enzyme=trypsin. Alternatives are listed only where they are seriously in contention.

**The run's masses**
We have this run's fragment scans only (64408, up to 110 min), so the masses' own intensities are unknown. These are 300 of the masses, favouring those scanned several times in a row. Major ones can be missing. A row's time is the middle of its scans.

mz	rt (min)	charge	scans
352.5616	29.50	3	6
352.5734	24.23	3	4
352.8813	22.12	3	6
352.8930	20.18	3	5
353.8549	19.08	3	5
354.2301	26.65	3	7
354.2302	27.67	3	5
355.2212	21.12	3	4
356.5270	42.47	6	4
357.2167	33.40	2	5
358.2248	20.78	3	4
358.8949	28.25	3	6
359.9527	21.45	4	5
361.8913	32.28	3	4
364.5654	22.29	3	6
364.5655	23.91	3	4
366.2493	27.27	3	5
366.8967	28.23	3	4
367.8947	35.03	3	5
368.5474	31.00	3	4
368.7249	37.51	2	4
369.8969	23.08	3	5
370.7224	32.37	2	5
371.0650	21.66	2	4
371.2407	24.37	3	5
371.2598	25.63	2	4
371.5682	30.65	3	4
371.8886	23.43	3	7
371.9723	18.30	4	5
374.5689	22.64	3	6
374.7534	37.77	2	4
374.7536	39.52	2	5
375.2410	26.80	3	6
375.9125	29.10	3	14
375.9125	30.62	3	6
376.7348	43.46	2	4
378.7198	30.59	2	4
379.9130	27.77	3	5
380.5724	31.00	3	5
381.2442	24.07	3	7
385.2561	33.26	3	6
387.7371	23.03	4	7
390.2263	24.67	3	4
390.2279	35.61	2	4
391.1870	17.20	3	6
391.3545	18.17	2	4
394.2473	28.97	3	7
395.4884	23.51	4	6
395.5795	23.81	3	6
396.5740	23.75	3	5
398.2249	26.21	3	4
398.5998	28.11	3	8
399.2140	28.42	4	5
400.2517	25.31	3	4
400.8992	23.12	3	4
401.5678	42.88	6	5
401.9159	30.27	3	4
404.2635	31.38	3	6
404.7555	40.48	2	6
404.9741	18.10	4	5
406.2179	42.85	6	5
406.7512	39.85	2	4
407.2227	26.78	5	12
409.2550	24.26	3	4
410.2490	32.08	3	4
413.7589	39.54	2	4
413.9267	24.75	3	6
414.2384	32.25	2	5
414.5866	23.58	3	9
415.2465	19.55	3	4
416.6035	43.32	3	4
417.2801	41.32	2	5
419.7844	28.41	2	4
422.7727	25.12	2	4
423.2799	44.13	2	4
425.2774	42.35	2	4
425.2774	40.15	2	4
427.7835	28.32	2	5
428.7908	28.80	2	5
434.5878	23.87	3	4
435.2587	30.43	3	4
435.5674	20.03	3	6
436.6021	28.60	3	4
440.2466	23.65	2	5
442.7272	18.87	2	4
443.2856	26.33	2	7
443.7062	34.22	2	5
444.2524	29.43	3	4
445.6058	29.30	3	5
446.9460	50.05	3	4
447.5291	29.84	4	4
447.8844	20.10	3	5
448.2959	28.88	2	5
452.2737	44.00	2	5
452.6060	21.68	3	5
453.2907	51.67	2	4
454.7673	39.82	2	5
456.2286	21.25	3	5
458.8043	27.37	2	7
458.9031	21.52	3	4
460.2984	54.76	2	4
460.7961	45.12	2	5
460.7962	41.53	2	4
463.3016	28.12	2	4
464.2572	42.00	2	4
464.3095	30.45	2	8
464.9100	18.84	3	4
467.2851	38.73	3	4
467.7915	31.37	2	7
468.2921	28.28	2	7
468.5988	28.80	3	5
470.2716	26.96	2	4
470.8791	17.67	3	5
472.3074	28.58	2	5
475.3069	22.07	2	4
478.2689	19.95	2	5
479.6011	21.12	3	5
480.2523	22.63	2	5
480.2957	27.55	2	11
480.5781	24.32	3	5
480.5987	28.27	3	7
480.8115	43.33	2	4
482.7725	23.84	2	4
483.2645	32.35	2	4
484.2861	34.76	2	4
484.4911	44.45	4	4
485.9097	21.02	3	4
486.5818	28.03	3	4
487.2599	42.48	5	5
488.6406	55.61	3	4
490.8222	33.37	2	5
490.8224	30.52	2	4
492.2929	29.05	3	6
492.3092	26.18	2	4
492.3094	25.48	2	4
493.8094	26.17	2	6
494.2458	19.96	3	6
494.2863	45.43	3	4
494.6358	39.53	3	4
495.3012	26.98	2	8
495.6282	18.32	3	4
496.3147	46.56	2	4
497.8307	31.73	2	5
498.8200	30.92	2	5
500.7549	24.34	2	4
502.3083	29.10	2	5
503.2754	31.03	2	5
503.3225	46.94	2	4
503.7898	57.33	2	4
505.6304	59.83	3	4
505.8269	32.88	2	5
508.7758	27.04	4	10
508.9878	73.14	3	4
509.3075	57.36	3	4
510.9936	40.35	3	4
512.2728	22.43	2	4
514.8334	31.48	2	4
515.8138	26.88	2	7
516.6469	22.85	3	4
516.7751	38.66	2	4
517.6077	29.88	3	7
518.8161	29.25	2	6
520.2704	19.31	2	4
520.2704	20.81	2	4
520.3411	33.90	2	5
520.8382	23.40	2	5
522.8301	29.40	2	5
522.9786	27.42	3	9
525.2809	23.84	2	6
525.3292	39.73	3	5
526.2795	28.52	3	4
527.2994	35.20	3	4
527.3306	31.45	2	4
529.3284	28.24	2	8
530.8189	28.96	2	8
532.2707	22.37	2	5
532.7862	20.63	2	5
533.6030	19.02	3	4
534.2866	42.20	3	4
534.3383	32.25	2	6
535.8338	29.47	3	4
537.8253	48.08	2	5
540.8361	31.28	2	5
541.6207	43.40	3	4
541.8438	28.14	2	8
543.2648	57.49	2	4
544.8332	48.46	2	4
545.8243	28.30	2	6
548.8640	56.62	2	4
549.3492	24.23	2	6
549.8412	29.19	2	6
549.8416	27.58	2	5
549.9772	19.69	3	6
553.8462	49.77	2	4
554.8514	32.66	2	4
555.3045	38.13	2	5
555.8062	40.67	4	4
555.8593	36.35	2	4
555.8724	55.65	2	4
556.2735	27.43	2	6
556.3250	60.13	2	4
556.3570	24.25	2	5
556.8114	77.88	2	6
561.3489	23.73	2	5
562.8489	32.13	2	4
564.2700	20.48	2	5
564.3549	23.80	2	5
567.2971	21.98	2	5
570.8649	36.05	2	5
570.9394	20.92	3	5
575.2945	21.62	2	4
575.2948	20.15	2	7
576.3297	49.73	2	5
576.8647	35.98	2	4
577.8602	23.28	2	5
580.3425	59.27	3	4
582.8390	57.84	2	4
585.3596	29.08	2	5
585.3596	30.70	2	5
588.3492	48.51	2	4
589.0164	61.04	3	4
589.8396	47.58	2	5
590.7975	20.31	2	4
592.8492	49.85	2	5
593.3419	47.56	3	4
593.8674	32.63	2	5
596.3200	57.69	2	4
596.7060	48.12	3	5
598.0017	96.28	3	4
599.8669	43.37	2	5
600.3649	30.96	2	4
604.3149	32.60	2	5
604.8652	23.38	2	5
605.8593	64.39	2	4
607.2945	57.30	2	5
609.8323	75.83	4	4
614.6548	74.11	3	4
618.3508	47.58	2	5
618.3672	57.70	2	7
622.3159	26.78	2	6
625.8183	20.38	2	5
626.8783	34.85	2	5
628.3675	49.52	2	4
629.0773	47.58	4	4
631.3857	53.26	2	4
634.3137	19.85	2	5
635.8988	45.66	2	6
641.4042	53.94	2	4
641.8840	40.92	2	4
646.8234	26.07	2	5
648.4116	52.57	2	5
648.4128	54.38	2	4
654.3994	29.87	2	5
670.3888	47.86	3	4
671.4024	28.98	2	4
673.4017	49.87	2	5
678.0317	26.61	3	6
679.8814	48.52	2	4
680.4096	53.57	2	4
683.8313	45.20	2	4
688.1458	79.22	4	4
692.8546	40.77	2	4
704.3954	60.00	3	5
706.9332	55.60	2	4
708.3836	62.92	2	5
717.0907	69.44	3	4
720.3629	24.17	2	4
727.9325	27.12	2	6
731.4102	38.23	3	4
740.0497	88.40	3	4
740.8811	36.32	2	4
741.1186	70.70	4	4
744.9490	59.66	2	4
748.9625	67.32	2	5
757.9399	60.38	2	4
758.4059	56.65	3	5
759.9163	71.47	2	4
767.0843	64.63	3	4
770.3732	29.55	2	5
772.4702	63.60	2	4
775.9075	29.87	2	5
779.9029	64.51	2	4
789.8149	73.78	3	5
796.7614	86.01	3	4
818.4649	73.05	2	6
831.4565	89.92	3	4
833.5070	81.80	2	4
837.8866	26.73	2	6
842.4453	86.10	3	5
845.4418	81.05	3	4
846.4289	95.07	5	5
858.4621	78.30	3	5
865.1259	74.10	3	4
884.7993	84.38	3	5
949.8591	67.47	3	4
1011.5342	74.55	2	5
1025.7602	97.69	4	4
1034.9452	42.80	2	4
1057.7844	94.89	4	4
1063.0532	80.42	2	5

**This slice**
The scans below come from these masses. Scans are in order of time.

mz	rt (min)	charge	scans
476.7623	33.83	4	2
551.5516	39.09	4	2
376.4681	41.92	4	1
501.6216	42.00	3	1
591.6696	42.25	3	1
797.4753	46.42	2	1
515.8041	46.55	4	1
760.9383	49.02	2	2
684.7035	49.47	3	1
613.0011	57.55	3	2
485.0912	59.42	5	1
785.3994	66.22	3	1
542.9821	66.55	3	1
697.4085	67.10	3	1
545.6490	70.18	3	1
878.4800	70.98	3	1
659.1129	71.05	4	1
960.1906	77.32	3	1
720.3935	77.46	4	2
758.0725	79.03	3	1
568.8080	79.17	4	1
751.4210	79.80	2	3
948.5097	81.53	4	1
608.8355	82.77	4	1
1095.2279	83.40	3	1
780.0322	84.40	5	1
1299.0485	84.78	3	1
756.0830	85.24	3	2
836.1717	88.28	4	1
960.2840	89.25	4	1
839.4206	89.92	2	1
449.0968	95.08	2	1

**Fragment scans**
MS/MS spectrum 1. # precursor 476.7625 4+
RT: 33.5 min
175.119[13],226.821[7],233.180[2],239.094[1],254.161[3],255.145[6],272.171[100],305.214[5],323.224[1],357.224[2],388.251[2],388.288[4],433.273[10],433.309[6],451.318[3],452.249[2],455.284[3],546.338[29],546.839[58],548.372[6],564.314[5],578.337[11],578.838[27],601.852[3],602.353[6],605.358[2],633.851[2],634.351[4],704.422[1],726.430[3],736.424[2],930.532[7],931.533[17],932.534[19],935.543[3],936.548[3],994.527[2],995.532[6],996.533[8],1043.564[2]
Leading candidate: no reliable match

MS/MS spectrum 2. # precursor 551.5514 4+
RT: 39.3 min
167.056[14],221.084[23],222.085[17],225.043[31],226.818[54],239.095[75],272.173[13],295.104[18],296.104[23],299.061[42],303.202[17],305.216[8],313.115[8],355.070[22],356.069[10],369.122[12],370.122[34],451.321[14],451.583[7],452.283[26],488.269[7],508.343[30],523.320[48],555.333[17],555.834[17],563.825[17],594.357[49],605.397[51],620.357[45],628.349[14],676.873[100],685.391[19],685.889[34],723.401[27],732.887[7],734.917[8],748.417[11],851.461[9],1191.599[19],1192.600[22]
Leading candidate: [TMTpro]-FAAEQPENGK[TMTpro]NHPR
Conf.: firm
Ions assigned:
272.173 → y2
305.216 → intact tag
451.583 → y9³⁺
452.283 → b1
523.320 → b2
563.825 → y7²⁺
594.357 → b3
628.349 → y8²⁺
676.873 → y9²⁺
723.401 → b4
851.461 → b5
1191.599 → b8
1192.600 → b8+i

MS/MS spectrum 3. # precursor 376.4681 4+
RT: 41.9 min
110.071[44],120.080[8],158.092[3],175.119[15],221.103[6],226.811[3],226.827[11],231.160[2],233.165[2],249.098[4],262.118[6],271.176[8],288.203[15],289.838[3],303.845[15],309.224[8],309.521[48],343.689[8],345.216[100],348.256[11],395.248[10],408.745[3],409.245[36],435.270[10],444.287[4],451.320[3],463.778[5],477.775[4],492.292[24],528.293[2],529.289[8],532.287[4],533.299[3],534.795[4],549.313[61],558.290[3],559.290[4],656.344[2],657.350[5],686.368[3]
Leading candidate: [TMTpro]-RLDQHGGFIR
Conf.: firm
Ions assigned:
110.071 → Imm-H
120.080 → Imm-F
158.092 → y1-NH3
175.119 → y1
231.160 → b1²⁺
262.118 → internal GGF
271.176 → y2-NH3
288.203 → y2
343.689 → y6²⁺
345.216 → b3²⁺
409.245 → b4²⁺
435.270 → y3
477.775 → b5²⁺
492.292 → y4
532.287 → y5-NH3
534.795 → b7²⁺
549.313 → y5
686.368 → y6

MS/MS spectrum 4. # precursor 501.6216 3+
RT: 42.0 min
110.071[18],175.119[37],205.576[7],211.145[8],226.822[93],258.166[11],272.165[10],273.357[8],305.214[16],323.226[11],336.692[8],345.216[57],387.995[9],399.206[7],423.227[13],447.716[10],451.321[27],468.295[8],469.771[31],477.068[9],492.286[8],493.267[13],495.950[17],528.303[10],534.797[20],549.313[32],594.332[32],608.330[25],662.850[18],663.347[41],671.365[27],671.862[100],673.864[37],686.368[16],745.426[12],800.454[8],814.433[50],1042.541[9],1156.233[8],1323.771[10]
The same neutral mass as scan 3, in a different charge state and at about the same time. Recurring here: scan 3's b3²⁺, b7²⁺, y1, y4, y5 and y6.
Leading candidate: [TMTpro]-RLDQHGGFIR
Conf.: firm
Ions assigned:
110.071 → Imm-H
175.119 → y1
305.214 → intact tag
345.216 → b3²⁺
399.206 → y7-NH3²⁺
492.286 → y4
495.950 → precursor-NH3³⁺
534.797 → b7²⁺
549.313 → y5
608.330 → b8²⁺
686.368 → y6
800.454 → b4-NH3
814.433 → y7
1042.541 → y9

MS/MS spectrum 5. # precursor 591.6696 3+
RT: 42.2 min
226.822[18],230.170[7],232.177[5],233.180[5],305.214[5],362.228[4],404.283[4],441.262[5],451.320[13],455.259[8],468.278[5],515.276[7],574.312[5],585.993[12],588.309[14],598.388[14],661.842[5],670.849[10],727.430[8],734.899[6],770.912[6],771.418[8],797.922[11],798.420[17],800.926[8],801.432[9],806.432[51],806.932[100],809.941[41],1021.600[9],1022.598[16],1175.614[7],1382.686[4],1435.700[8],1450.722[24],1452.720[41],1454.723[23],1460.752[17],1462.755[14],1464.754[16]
Leading candidate: [TMTpro]-YVRGEHEFK[TMTpro]
Conf.: firm
Ions assigned:
305.214 → intact tag
362.228 → b3²⁺
451.320 → y1
455.259 → b5²⁺
468.278 → b1
515.276 → b6-NH3²⁺
585.993 → precursor-NH3³⁺
588.309 → b7²⁺
598.388 → y2
661.842 → b8²⁺
727.430 → y3
1175.614 → b7

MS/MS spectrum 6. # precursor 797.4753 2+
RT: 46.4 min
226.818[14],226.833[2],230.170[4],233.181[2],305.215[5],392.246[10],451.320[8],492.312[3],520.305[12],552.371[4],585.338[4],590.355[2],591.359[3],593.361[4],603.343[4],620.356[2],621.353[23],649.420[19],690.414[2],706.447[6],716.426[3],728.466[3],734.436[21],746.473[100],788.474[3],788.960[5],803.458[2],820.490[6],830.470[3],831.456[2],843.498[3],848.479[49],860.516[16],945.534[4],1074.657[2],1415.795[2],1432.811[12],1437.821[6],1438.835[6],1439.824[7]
Leading candidate: [TMTpro]-SQTINPPTK[TMTpro]
Conf.: firm
Ions assigned:
305.215 → intact tag
392.246 → b1
451.320 → y1
492.312 → a2
520.305 → b2
552.371 → y2
593.361 → a3
603.343 → b3-H2O
621.353 → b3
649.420 → y3
716.426 → b4-H2O
728.466 → y4-H2O
734.436 → b4
746.473 → y4
788.474 → precursor-H2O²⁺
788.960 → precursor-NH3²⁺
820.490 → a5
830.470 → b5-H2O
831.456 → b5-NH3
848.479 → b5
860.516 → y5
945.534 → b6
1074.657 → y7

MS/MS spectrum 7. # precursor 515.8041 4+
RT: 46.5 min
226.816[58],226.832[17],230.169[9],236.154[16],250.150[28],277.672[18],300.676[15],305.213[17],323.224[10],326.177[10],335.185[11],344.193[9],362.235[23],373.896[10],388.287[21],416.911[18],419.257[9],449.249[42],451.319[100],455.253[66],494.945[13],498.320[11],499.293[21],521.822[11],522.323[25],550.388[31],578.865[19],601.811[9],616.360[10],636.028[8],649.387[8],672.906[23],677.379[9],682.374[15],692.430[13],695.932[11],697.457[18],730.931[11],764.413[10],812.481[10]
Leading candidate: [TMTpro]-GHTSK[TMTpro]EDFVK[TMTpro]
Conf.: firm
Ions assigned:
250.150 → b2²⁺
300.676 → b3²⁺
305.213 → intact tag
335.185 → b4-H2O²⁺
344.193 → b4²⁺
362.235 → b1
373.896 → b5³⁺
416.911 → b6³⁺
451.319 → y1
455.253 → b7³⁺
499.293 → b2
550.388 → y2
649.387 → internal SK[TMTpro]E
677.379 → internal K[TMTpro]ED
682.374 → b7²⁺
697.457 → y3
730.931 → y7²⁺
764.413 → internal SK[TMTpro]ED
812.481 → y4

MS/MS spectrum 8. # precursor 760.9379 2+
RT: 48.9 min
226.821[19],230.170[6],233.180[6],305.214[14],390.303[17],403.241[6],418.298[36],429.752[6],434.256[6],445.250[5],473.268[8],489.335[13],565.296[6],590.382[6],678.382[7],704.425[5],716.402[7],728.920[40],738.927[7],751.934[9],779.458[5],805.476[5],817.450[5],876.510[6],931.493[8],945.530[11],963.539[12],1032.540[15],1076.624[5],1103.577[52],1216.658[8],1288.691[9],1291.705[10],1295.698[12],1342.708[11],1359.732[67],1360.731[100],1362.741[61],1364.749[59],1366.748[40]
Leading candidate: [TMTpro]-IATNTASIAAQR
Conf.: firm
Ions assigned:
305.214 → intact tag
390.303 → a1
418.298 → b1
445.250 → y4
489.335 → b2
590.382 → b3
704.425 → b4
716.402 → y7
751.934 → precursor-H2O²⁺
805.476 → b5
817.450 → y8
876.510 → b6
931.493 → y9
945.530 → b7-H2O
963.539 → b7
1032.540 → y10
1076.624 → b8
1103.577 → y11

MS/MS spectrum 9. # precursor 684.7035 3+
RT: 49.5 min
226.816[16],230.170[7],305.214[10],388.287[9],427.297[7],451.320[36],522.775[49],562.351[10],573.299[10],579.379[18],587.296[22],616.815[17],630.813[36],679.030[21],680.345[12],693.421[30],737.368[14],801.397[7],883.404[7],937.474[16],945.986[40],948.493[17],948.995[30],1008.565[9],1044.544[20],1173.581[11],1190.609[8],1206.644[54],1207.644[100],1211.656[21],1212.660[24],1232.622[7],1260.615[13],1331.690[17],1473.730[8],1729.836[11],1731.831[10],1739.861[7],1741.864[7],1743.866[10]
Leading candidate: [TMTpro]-RYGFTDESVNQK[TMTpro]
Conf.: firm
Ions assigned:
305.214 → intact tag
451.320 → y1
522.775 → b6²⁺
562.351 → y2-NH3
579.379 → y2
587.296 → b7²⁺
630.813 → b8²⁺
679.030 → precursor-NH3³⁺
680.345 → b9²⁺
693.421 → y3
737.368 → b10²⁺
801.397 → b11²⁺
1008.565 → y6
1044.544 → b6
1173.581 → b7
1232.622 → a8
1260.615 → b8
1473.730 → b10

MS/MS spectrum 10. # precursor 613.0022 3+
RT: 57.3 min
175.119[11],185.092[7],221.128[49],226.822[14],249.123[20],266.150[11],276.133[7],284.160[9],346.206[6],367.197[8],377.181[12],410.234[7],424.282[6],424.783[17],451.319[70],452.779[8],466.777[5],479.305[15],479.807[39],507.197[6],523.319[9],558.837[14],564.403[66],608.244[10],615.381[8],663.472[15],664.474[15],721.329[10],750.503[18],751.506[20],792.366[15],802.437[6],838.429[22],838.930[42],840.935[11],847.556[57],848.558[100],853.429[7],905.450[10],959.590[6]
Leading candidate: [TMTpro]-RTEQILALTGC[Carbamidomethyl]DR
Conf.: good
Ions assigned:
175.119 → y1
346.206 → b3²⁺
410.234 → b4²⁺
466.777 → b5²⁺
507.197 → y4
523.319 → b6²⁺
558.837 → b7²⁺
608.244 → y5
615.381 → b8²⁺
721.329 → y6
792.366 → y7
802.437 → b4-NH3
905.450 → y8

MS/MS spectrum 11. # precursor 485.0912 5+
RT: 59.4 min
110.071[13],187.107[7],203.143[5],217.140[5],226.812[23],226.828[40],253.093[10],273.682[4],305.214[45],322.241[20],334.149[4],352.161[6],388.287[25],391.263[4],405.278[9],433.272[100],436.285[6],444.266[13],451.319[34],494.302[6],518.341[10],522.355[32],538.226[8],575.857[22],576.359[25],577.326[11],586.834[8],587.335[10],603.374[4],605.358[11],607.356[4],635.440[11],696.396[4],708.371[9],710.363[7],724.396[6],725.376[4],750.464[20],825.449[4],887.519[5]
Leading candidate: [TMTpro]-QLGK[TMTpro]DVADVHDIAK[TMTpro]
Conf.: firm
Ions assigned:
110.071 → Imm-H
253.093 → internal HD
305.214 → intact tag
352.161 → internal DVH
405.278 → a1
433.272 → b1
444.266 → y5²⁺
451.319 → y1
518.341 → b4²⁺
522.355 → y2
575.857 → b5²⁺
576.359 → b5²⁺+i
586.834 → y8²⁺
587.335 → y8²⁺+i
603.374 → b3
605.358 → internal GK[TMTpro]D
635.440 → y3
750.464 → y4
887.519 → y5

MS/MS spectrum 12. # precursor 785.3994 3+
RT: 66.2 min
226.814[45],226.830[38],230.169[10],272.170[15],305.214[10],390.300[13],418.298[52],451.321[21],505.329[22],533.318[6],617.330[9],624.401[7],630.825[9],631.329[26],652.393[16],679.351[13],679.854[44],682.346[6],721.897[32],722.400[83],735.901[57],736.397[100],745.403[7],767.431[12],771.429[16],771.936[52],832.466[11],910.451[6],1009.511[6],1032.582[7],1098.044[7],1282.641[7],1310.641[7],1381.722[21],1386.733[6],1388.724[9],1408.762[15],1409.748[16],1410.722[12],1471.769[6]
Leading candidate: [TMTpro]-FASGNEVDVSNYNAMK[TMTpro]
Conf.: tentative
Close rivals: [TMTpro]-IIWSAC[Carbamidomethyl]TVNC[Carbamidomethyl]GSRC[Carbamidomethyl]PLR [speculative]
The evidence is split between these peptides.
Ions assigned, taking the likeliest candidate:
451.321 → y1
767.431 → y4
910.451 → b6
1009.511 → b7
1282.641 → a10
1310.641 → b10

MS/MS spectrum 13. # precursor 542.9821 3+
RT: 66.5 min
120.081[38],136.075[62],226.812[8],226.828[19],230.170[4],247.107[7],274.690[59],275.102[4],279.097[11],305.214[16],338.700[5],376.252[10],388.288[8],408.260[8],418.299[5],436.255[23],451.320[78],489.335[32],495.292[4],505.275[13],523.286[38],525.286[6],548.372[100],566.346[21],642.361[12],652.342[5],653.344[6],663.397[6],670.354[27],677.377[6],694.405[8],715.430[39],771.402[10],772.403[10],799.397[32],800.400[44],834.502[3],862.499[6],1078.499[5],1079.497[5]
Leading candidate: [TMTpro]-ALPEFAQDK[TMTpro]
Conf.: firm
Ions assigned:
120.081 → Imm-F
305.214 → intact tag
338.700 → y3-H2O²⁺
376.252 → b1
451.320 → y1
489.335 → b2
566.346 → y2
677.377 → y3-NH3
694.405 → y3
715.430 → b4
834.502 → a5
862.499 → b5

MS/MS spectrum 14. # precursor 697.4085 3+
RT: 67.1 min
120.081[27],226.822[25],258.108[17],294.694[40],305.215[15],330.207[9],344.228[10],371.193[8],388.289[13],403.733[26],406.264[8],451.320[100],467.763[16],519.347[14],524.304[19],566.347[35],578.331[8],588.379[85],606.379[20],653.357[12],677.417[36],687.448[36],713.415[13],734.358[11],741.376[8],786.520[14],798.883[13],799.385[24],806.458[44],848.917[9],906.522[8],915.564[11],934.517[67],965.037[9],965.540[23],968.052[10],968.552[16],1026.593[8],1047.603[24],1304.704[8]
Leading candidate: [TMTpro]-TLSAEQIQEVVHK[TMTpro]
Conf.: firm
Ions assigned:
258.108 → internal EQ
294.694 → y2²⁺
305.215 → intact tag
344.228 → y3²⁺
371.193 → internal EQI
406.264 → b1
451.320 → y1
519.347 → b2
588.379 → y2
606.379 → b3
677.417 → b4
687.448 → y3
786.520 → y4
806.458 → b5
906.522 → a6
915.564 → y5
934.517 → b6
1026.593 → y6-NH3
1047.603 → b7
1304.704 → b9

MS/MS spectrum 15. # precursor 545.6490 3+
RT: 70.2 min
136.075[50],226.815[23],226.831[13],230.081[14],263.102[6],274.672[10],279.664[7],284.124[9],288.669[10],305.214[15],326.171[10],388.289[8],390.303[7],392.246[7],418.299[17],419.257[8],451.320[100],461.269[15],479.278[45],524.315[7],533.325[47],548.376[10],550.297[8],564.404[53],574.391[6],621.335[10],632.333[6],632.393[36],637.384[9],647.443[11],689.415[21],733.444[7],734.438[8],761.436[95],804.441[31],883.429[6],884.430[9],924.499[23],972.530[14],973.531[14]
Leading candidate: [TMTpro]-LDVEYM[Oxidation]IK[TMTpro]
Conf.: firm
Ions assigned:
136.075 → Imm-Y
305.214 → intact tag
390.303 → a1
418.299 → b1
451.320 → y1
524.315 → precursor-CH4SO³⁺
533.325 → b2
564.404 → y2
632.393 → b3
647.443 → y3-CH4SO
733.444 → a4
761.436 → b4
924.499 → b5

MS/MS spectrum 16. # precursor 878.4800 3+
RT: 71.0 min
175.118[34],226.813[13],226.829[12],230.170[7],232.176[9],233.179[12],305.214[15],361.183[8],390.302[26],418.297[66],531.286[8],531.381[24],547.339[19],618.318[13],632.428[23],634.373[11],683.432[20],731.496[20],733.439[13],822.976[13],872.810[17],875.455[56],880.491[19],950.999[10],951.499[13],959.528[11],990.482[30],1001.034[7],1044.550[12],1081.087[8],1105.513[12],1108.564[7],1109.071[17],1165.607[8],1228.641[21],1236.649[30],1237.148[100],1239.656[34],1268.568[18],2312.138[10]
Leading candidate: [TMTpro]-IESVSLK[TMTpro]YDDSAVSGIADR
Conf.: firm
Ions assigned:
175.118 → y1
305.214 → intact tag
361.183 → y3
390.302 → a1
418.297 → b1
531.286 → y5
547.339 → b2
618.318 → y6
634.373 → b3
683.432 → b7²⁺
733.439 → b4
872.810 → precursor-NH3³⁺
875.455 → y9
950.999 → y15²⁺
951.499 → y15²⁺+i
990.482 → y10
1105.513 → y11
1108.564 → y18²⁺
1109.071 → y18²⁺+i
1268.568 → y12

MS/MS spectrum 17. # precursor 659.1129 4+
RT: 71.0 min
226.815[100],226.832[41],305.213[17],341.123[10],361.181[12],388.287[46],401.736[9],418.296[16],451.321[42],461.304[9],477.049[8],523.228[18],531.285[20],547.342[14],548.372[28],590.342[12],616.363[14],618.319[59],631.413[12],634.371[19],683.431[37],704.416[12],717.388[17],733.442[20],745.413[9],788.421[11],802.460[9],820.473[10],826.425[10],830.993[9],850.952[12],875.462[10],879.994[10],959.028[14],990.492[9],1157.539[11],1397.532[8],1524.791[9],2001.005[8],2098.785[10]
The same neutral mass as scan 16, in a different charge state and at about the same time. The peaks in common include scan 16's b3, b4, b7²⁺, y3, y5, y6, y9 and y10.
Leading candidate: [TMTpro]-IESVSLK[TMTpro]YDDSAVSGIADR
Conf.: firm
Ions assigned:
305.213 → intact tag
361.181 → y3
418.296 → b1
531.285 → y5
547.342 → b2
616.363 → b3-H2O
618.319 → y6
634.371 → b3
683.431 → b7²⁺
717.388 → y7
733.442 → b4
788.421 → y8
802.460 → b5-H2O
820.473 → b5
826.425 → internal K[TMTpro]YDD
850.952 → y13²⁺
875.462 → y9
879.994 → b10²⁺
959.028 → b12²⁺
990.492 → y10

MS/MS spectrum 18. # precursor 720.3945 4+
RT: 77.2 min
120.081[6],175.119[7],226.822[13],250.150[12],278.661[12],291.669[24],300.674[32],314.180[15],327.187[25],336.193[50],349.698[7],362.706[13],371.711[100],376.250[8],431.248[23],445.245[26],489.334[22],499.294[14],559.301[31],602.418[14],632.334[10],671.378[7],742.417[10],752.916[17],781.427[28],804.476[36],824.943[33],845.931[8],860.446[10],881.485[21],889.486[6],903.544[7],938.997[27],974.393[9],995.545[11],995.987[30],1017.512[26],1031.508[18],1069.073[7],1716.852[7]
Leading candidate: [TMTpro]-GHTAAFIDLSGPK[TMTpro]DEVSAALDR
Conf.: firm
Ions assigned:
120.081 → Imm-F
175.119 → y1
250.150 → b2²⁺
291.669 → b3-H2O²⁺
300.674 → b3²⁺
327.187 → b4-H2O²⁺
336.193 → b4²⁺
362.706 → b5-H2O²⁺
371.711 → b5²⁺
445.245 → b6²⁺
499.294 → b2
559.301 → b8²⁺
632.334 → y6
671.378 → b4
742.417 → b5
752.916 → y11²⁺
781.427 → y12²⁺
824.943 → y13²⁺
860.446 → y8
881.485 → y14²⁺
889.486 → b6
938.997 → y15²⁺
995.545 → y16²⁺
1069.073 → y17²⁺

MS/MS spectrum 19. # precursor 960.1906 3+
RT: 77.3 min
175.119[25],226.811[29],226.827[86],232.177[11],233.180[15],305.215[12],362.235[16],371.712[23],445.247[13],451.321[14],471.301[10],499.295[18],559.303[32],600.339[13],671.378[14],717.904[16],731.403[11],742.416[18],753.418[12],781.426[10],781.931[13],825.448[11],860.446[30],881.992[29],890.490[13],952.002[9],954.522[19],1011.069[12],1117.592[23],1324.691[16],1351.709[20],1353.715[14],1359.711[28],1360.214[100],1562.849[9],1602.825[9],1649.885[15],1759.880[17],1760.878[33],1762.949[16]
The same neutral mass as scan 18, in a different charge state and at about the same time. Recurring here: that scan's b4, b5, b5²⁺, b6²⁺, b8²⁺, y1, y8 and y12²⁺.
Leading candidate: [TMTpro]-GHTAAFIDLSGPK[TMTpro]DEVSAALDR
Conf.: firm
Ions assigned:
175.119 → y1
305.215 → intact tag
362.235 → b1
371.712 → b5²⁺
445.247 → b6²⁺
471.301 → a2
499.295 → b2
559.303 → b8²⁺
600.339 → b3
671.378 → b4
731.403 → y7
742.416 → b5
781.426 → y12²⁺
781.931 → y12²⁺+i
860.446 → y8
954.522 → precursor-NH3³⁺
1117.592 → b8

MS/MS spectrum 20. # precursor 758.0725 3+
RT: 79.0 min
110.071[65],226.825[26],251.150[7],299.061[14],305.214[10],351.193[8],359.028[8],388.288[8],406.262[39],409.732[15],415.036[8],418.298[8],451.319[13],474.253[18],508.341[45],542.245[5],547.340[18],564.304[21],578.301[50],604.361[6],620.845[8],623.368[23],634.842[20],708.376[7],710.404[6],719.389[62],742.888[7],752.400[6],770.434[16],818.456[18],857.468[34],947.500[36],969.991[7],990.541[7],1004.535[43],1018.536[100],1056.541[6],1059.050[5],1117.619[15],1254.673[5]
Leading candidate: [TMTpro]-TPTDVEAHLFSFDGK[TMTpro]
Conf.: firm
Ions assigned:
110.071 → Imm-H
251.150 → internal HL
305.214 → intact tag
406.262 → b1
451.319 → y1
508.341 → y2
542.245 → internal PTDVE
578.301 → b8²⁺
604.361 → b3
623.368 → y3
634.842 → b9²⁺
708.376 → b10²⁺
719.389 → b4
742.888 → b11-H2O²⁺
752.400 → precursor-NH3³⁺
770.434 → y4
818.456 → b5
857.468 → y5
947.500 → b6
990.541 → a7
1004.535 → y6
1018.536 → b7
1117.619 → y7
1254.673 → y8

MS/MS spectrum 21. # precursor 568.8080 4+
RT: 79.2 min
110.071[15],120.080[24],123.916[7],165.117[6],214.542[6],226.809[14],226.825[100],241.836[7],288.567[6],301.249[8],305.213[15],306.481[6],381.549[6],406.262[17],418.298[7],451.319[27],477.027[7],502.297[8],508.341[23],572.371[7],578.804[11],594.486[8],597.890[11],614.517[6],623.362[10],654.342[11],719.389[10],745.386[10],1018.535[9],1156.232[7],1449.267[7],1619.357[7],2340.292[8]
The same neutral mass as scan 20, at another charge and at about the same time. Shared peaks include that scan's b1, b4, b7, y1, y2 and y3.
Leading candidate: [TMTpro]-TPTDVEAHLFSFDGK[TMTpro]
Conf.: good
Ions assigned:
110.071 → Imm-H
120.080 → Imm-F
305.213 → intact tag
406.262 → b1
451.319 → y1
508.341 → y2
623.362 → y3
719.389 → b4
1018.535 → b7

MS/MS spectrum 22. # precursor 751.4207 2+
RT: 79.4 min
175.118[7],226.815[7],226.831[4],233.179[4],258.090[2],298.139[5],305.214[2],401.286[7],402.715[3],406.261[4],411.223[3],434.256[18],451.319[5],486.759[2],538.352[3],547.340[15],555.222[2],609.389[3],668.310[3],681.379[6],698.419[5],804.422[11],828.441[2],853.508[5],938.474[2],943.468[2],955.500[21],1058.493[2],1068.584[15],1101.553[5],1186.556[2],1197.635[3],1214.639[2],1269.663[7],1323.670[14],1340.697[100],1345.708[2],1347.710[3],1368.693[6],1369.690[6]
Leading candidate: [TMTpro]-Q[Deamidated]LPC[Carbamidomethyl]PAELLR
Conf.: firm
Ions assigned:
175.118 → y1
298.139 → internal PAE
305.214 → intact tag
401.286 → y3
406.261 → a1
411.223 → internal PAEL
434.256 → b1
547.340 → b2
555.222 → internal PC[Carbamidomethyl]PAE
668.310 → internal PC[Carbamidomethyl]PAEL
698.419 → y6
804.422 → b4
938.474 → y8-NH3
955.500 → y8
1068.584 → y9
1101.553 → b7
1214.639 → b8

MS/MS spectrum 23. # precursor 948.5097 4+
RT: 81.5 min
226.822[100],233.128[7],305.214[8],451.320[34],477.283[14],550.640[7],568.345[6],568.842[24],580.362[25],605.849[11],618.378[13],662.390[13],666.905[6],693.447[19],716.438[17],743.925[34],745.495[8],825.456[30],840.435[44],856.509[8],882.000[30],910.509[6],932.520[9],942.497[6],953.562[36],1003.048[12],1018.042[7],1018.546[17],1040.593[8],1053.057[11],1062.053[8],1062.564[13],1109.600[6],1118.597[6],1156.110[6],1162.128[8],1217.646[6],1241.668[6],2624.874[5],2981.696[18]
Leading candidate: [TMTpro]-ETQK[TMTpro]DIYYITGDSLSQVSNSPYLEK[TMTpro]
Conf.: firm
Ions assigned:
305.214 → intact tag
451.320 → y1
477.283 → y5²⁺
580.362 → y2
605.849 → b5²⁺
662.390 → b6²⁺
693.447 → y3
743.925 → b7²⁺
825.456 → b8²⁺
856.509 → y4
882.000 → b9²⁺
932.520 → b10²⁺
953.562 → y5
1018.546 → b12²⁺
1040.593 → y6
1053.057 → b13-H2O²⁺
1062.053 → b13²⁺
1062.564 → y17-H2O²⁺
1109.600 → b14-H2O²⁺
1118.597 → b14²⁺
1162.128 → b15²⁺
1241.668 → y8

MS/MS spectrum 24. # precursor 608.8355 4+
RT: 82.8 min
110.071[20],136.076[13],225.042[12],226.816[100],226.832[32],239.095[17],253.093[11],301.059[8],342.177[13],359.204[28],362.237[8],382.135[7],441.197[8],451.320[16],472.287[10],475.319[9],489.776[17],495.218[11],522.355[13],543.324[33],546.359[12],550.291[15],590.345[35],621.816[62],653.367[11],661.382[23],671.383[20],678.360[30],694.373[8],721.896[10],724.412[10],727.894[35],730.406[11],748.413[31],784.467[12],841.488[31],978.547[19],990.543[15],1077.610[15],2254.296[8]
Leading candidate: [TMTpro]-GLDASIEHDIVHGLQALPSR
Conf.: firm
Ions assigned:
110.071 → Imm-H
253.093 → internal HD
342.177 → y3-NH3
359.204 → y3
362.237 → b1
382.135 → internal EHD
472.287 → y4
475.319 → b2
489.776 → y9²⁺
495.218 → internal IEHD
543.324 → y5
550.291 → b13³⁺
590.345 → b3
621.816 → b9²⁺
653.367 → y12²⁺
661.382 → b4
671.383 → y6
678.360 → b10²⁺
721.896 → y13²⁺
727.894 → b11²⁺
730.406 → b5-H2O
748.413 → b5
784.467 → y7
841.488 → y8
978.547 → y9
990.543 → b7
1077.610 → y10

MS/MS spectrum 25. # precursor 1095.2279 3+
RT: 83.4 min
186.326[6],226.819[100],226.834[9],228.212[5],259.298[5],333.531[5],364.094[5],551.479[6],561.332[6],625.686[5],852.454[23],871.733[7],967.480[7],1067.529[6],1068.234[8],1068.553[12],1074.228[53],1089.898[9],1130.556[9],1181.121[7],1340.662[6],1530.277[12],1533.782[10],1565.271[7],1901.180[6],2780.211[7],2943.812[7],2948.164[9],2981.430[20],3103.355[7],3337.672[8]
Leading candidate: not identified

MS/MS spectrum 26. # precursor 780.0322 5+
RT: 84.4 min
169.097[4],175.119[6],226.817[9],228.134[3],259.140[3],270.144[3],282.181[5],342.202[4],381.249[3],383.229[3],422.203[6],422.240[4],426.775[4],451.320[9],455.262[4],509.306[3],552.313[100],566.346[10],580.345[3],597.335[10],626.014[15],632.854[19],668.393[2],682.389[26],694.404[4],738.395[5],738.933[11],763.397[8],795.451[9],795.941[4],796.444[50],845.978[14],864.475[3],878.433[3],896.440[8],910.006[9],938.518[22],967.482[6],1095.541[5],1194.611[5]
Leading candidate: [TMTpro]-DK[TMTpro]PEDAVLDVQGIATVTPAIVQAC[Carbamidomethyl]TQDK[TMTpro] picked at isotope +1
Conf.: good
Ions assigned:
169.097 → internal PA
228.134 → internal VQ
270.144 → internal TPA
282.181 → internal PAI
381.249 → internal PAIV
383.229 → internal TPAI
426.775 → b2²⁺
451.320 → y1
509.306 → internal PAIVQ
566.346 → y2
580.345 → internal PAIVQA
597.335 → b5²⁺
632.854 → b6²⁺
682.389 → b7²⁺
694.404 → y3
738.933 → b8²⁺
795.451 → y4
796.444 → b9²⁺
845.978 → b10²⁺
910.006 → b11²⁺
938.518 → b12²⁺

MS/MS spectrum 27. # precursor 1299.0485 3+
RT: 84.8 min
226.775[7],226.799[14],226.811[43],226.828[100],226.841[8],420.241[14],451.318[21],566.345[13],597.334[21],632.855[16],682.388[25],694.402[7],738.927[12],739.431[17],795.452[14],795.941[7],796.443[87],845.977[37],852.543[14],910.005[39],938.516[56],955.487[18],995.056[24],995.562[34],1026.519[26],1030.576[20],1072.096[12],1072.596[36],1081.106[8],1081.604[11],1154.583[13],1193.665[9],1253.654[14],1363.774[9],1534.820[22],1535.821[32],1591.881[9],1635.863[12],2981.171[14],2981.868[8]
Leading candidate: [TMTpro]-DK[TMTpro]PEDAVLDVQGIATVTPAIVQAC[Carbamidomethyl]TQDK[TMTpro]
Conf.: firm
Ions assigned:
420.241 → b1
451.318 → y1
566.345 → y2
597.334 → b5²⁺
632.855 → b6²⁺
682.388 → b7²⁺
694.402 → y3
738.927 → b8²⁺
739.431 → b8²⁺+i
795.452 → y4
796.443 → b9²⁺
845.977 → b10²⁺
852.543 → b2
910.005 → b11²⁺
938.516 → b12²⁺
955.487 → y5
995.056 → b13²⁺
995.562 → b13²⁺+i
1026.519 → y6
1030.576 → b14²⁺
1072.096 → b15-H2O²⁺
1072.596 → b15-NH3²⁺
1081.106 → b15²⁺
1081.604 → b15²⁺+i
1154.583 → y7
1193.665 → b5
1253.654 → y8
1363.774 → b7
1534.820 → y11
1535.821 → y11+i
1591.881 → b9
1635.863 → y12

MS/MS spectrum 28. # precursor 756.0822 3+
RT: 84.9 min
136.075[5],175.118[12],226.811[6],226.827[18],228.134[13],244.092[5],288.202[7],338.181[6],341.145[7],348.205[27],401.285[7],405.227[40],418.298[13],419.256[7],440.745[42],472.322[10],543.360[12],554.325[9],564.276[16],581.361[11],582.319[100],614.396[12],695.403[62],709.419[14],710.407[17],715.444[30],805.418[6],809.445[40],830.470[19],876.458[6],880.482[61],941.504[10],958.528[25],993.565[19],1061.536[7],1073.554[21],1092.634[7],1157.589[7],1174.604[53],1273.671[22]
Leading candidate: [TMTpro]-GGYINALVTDQDTAAAILR
Conf.: firm
Ions assigned:
136.075 → Imm-Y
175.118 → y1
228.134 → internal IN
244.092 → internal DQ
288.202 → y2
401.285 → y3
419.256 → b2
472.322 → y4
543.360 → y5
554.325 → a3
582.319 → b3
614.396 → y6
695.403 → b4
715.444 → y7
809.445 → b5
830.470 → y8
880.482 → b6
941.504 → y9-NH3
958.528 → y9
993.565 → b7
1073.554 → y10
1092.634 → b8
1174.604 → y11
1273.671 → y12

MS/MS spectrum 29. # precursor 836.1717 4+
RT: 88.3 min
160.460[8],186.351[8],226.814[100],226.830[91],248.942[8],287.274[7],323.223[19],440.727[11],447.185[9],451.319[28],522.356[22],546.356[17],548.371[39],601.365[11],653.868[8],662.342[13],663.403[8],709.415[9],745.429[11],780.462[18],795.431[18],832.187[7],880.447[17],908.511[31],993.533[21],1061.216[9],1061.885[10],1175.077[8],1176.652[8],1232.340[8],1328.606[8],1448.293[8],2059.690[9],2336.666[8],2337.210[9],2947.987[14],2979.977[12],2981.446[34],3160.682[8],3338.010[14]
Leading candidate: no confident match

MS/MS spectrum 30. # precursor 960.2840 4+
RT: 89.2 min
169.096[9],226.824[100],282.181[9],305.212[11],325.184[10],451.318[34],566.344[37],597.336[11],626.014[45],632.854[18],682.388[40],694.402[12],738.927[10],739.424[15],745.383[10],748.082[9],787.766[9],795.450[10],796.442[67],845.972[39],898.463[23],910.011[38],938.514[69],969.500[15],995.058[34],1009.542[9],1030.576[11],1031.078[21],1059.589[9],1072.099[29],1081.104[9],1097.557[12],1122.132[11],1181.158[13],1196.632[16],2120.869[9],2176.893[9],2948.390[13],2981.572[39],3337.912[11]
Against scan 27, the neutral mass is about 57.02 Da lighter. Shared peaks include scan 27's b12²⁺, b13²⁺, b14²⁺, b15²⁺, y1, y2, y3 and y4. Shifted by that mass: scan 27's y5 to 898.463, y6 to 969.500, y7 to 1097.557, y8 to 1196.632.
Leading candidate: [TMTpro]-DK[TMTpro]PEDAVLDVQGIATVTPAIVQACTQDK[TMTpro]
Conf.: firm
Ions assigned:
169.096 → internal PA
282.181 → internal PAI
305.212 → intact tag
451.318 → y1
566.344 → y2
597.336 → b5²⁺
632.854 → b6²⁺
682.388 → b7²⁺
694.402 → y3
738.927 → b8²⁺
739.424 → b8²⁺+i
795.450 → y4
796.442 → b9²⁺
845.972 → b10²⁺
898.463 → y5
910.011 → b11²⁺
938.514 → b12²⁺
969.500 → y6
995.058 → b13²⁺
1030.576 → b14²⁺
1031.078 → b14²⁺+i
1072.099 → b15-H2O²⁺
1081.104 → b15²⁺
1097.557 → y7
1122.132 → b16-NH3²⁺
1181.158 → b17²⁺
1196.632 → y8

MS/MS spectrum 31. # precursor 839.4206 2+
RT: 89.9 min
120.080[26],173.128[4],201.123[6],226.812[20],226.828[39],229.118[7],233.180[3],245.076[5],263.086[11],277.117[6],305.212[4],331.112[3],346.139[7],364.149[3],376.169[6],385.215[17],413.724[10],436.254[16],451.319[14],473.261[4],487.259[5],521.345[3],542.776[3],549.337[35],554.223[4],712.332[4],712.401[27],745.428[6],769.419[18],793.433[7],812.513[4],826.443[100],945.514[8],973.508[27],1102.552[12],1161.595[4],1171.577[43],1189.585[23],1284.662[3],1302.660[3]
Leading candidate: [TMTpro]-MIYGGFESIIDE
Conf.: firm
Ions assigned:
120.080 → Imm-F
173.128 → internal SI-CO
201.123 → internal SI
229.118 → internal ID
245.076 → y2-H2O
263.086 → y2
277.117 → internal FE
305.212 → intact tag
346.139 → internal FES-H2O
364.149 → internal FES
376.169 → y3
436.254 → b1
521.345 → a2
549.337 → b2
712.401 → b3
769.419 → b4
826.443 → b5
945.514 → a6
973.508 → b6
1102.552 → b7
1161.595 → a8
1171.577 → b8-H2O
1189.585 → b8
1284.662 → b9-H2O
1302.660 → b9

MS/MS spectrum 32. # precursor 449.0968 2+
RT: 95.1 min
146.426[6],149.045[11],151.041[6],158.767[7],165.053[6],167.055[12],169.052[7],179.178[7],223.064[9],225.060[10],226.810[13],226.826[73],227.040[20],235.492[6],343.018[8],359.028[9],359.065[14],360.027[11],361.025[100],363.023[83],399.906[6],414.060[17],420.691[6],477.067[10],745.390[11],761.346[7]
Leading candidate: no peptide assigned

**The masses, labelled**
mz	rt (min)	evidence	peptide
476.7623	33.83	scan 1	unknown
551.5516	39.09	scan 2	[TMTpro]-FAAEQPENGK[TMTpro]NHPR
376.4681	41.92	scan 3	[TMTpro]-RLDQHGGFIR
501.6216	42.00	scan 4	[TMTpro]-RLDQHGGFIR
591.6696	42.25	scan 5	[TMTpro]-YVRGEHEFK[TMTpro]
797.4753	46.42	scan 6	[TMTpro]-SQTINPPTK[TMTpro]
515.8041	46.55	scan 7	[TMTpro]-GHTSK[TMTpro]EDFVK[TMTpro]
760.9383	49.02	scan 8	[TMTpro]-IATNTASIAAQR
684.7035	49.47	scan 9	[TMTpro]-RYGFTDESVNQK[TMTpro]
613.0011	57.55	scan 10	[TMTpro]-RTEQILALTGC[Carbamidomethyl]DR
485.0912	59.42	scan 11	[TMTpro]-QLGK[TMTpro]DVADVHDIAK[TMTpro]
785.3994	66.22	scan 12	[TMTpro]-FASGNEVDVSNYNAMK[TMTpro] (uncertain)
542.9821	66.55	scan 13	[TMTpro]-ALPEFAQDK[TMTpro]
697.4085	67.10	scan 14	[TMTpro]-TLSAEQIQEVVHK[TMTpro]
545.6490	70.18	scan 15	[TMTpro]-LDVEYM[Oxidation]IK[TMTpro]
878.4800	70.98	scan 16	[TMTpro]-IESVSLK[TMTpro]YDDSAVSGIADR
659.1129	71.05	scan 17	[TMTpro]-IESVSLK[TMTpro]YDDSAVSGIADR
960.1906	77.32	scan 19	[TMTpro]-GHTAAFIDLSGPK[TMTpro]DEVSAALDR
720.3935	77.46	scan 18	[TMTpro]-GHTAAFIDLSGPK[TMTpro]DEVSAALDR
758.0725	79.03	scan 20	[TMTpro]-TPTDVEAHLFSFDGK[TMTpro]
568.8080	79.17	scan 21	[TMTpro]-TPTDVEAHLFSFDGK[TMTpro]
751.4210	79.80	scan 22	[TMTpro]-Q[Deamidated]LPC[Carbamidomethyl]PAELLR
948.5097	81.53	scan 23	[TMTpro]-ETQK[TMTpro]DIYYITGDSLSQVSNSPYLEK[TMTpro]
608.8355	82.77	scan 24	[TMTpro]-GLDASIEHDIVHGLQALPSR
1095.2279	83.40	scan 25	unknown
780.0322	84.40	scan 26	[TMTpro]-DK[TMTpro]PEDAVLDVQGIATVTPAIVQAC[Carbamidomethyl]TQDK[TMTpro] picked at isotope +1
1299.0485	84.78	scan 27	[TMTpro]-DK[TMTpro]PEDAVLDVQGIATVTPAIVQAC[Carbamidomethyl]TQDK[TMTpro]
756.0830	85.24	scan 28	[TMTpro]-GGYINALVTDQDTAAAILR
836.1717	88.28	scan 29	unknown
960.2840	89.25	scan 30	[TMTpro]-DK[TMTpro]PEDAVLDVQGIATVTPAIVQACTQDK[TMTpro]
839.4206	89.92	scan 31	[TMTpro]-MIYGGFESIIDE
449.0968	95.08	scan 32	unknown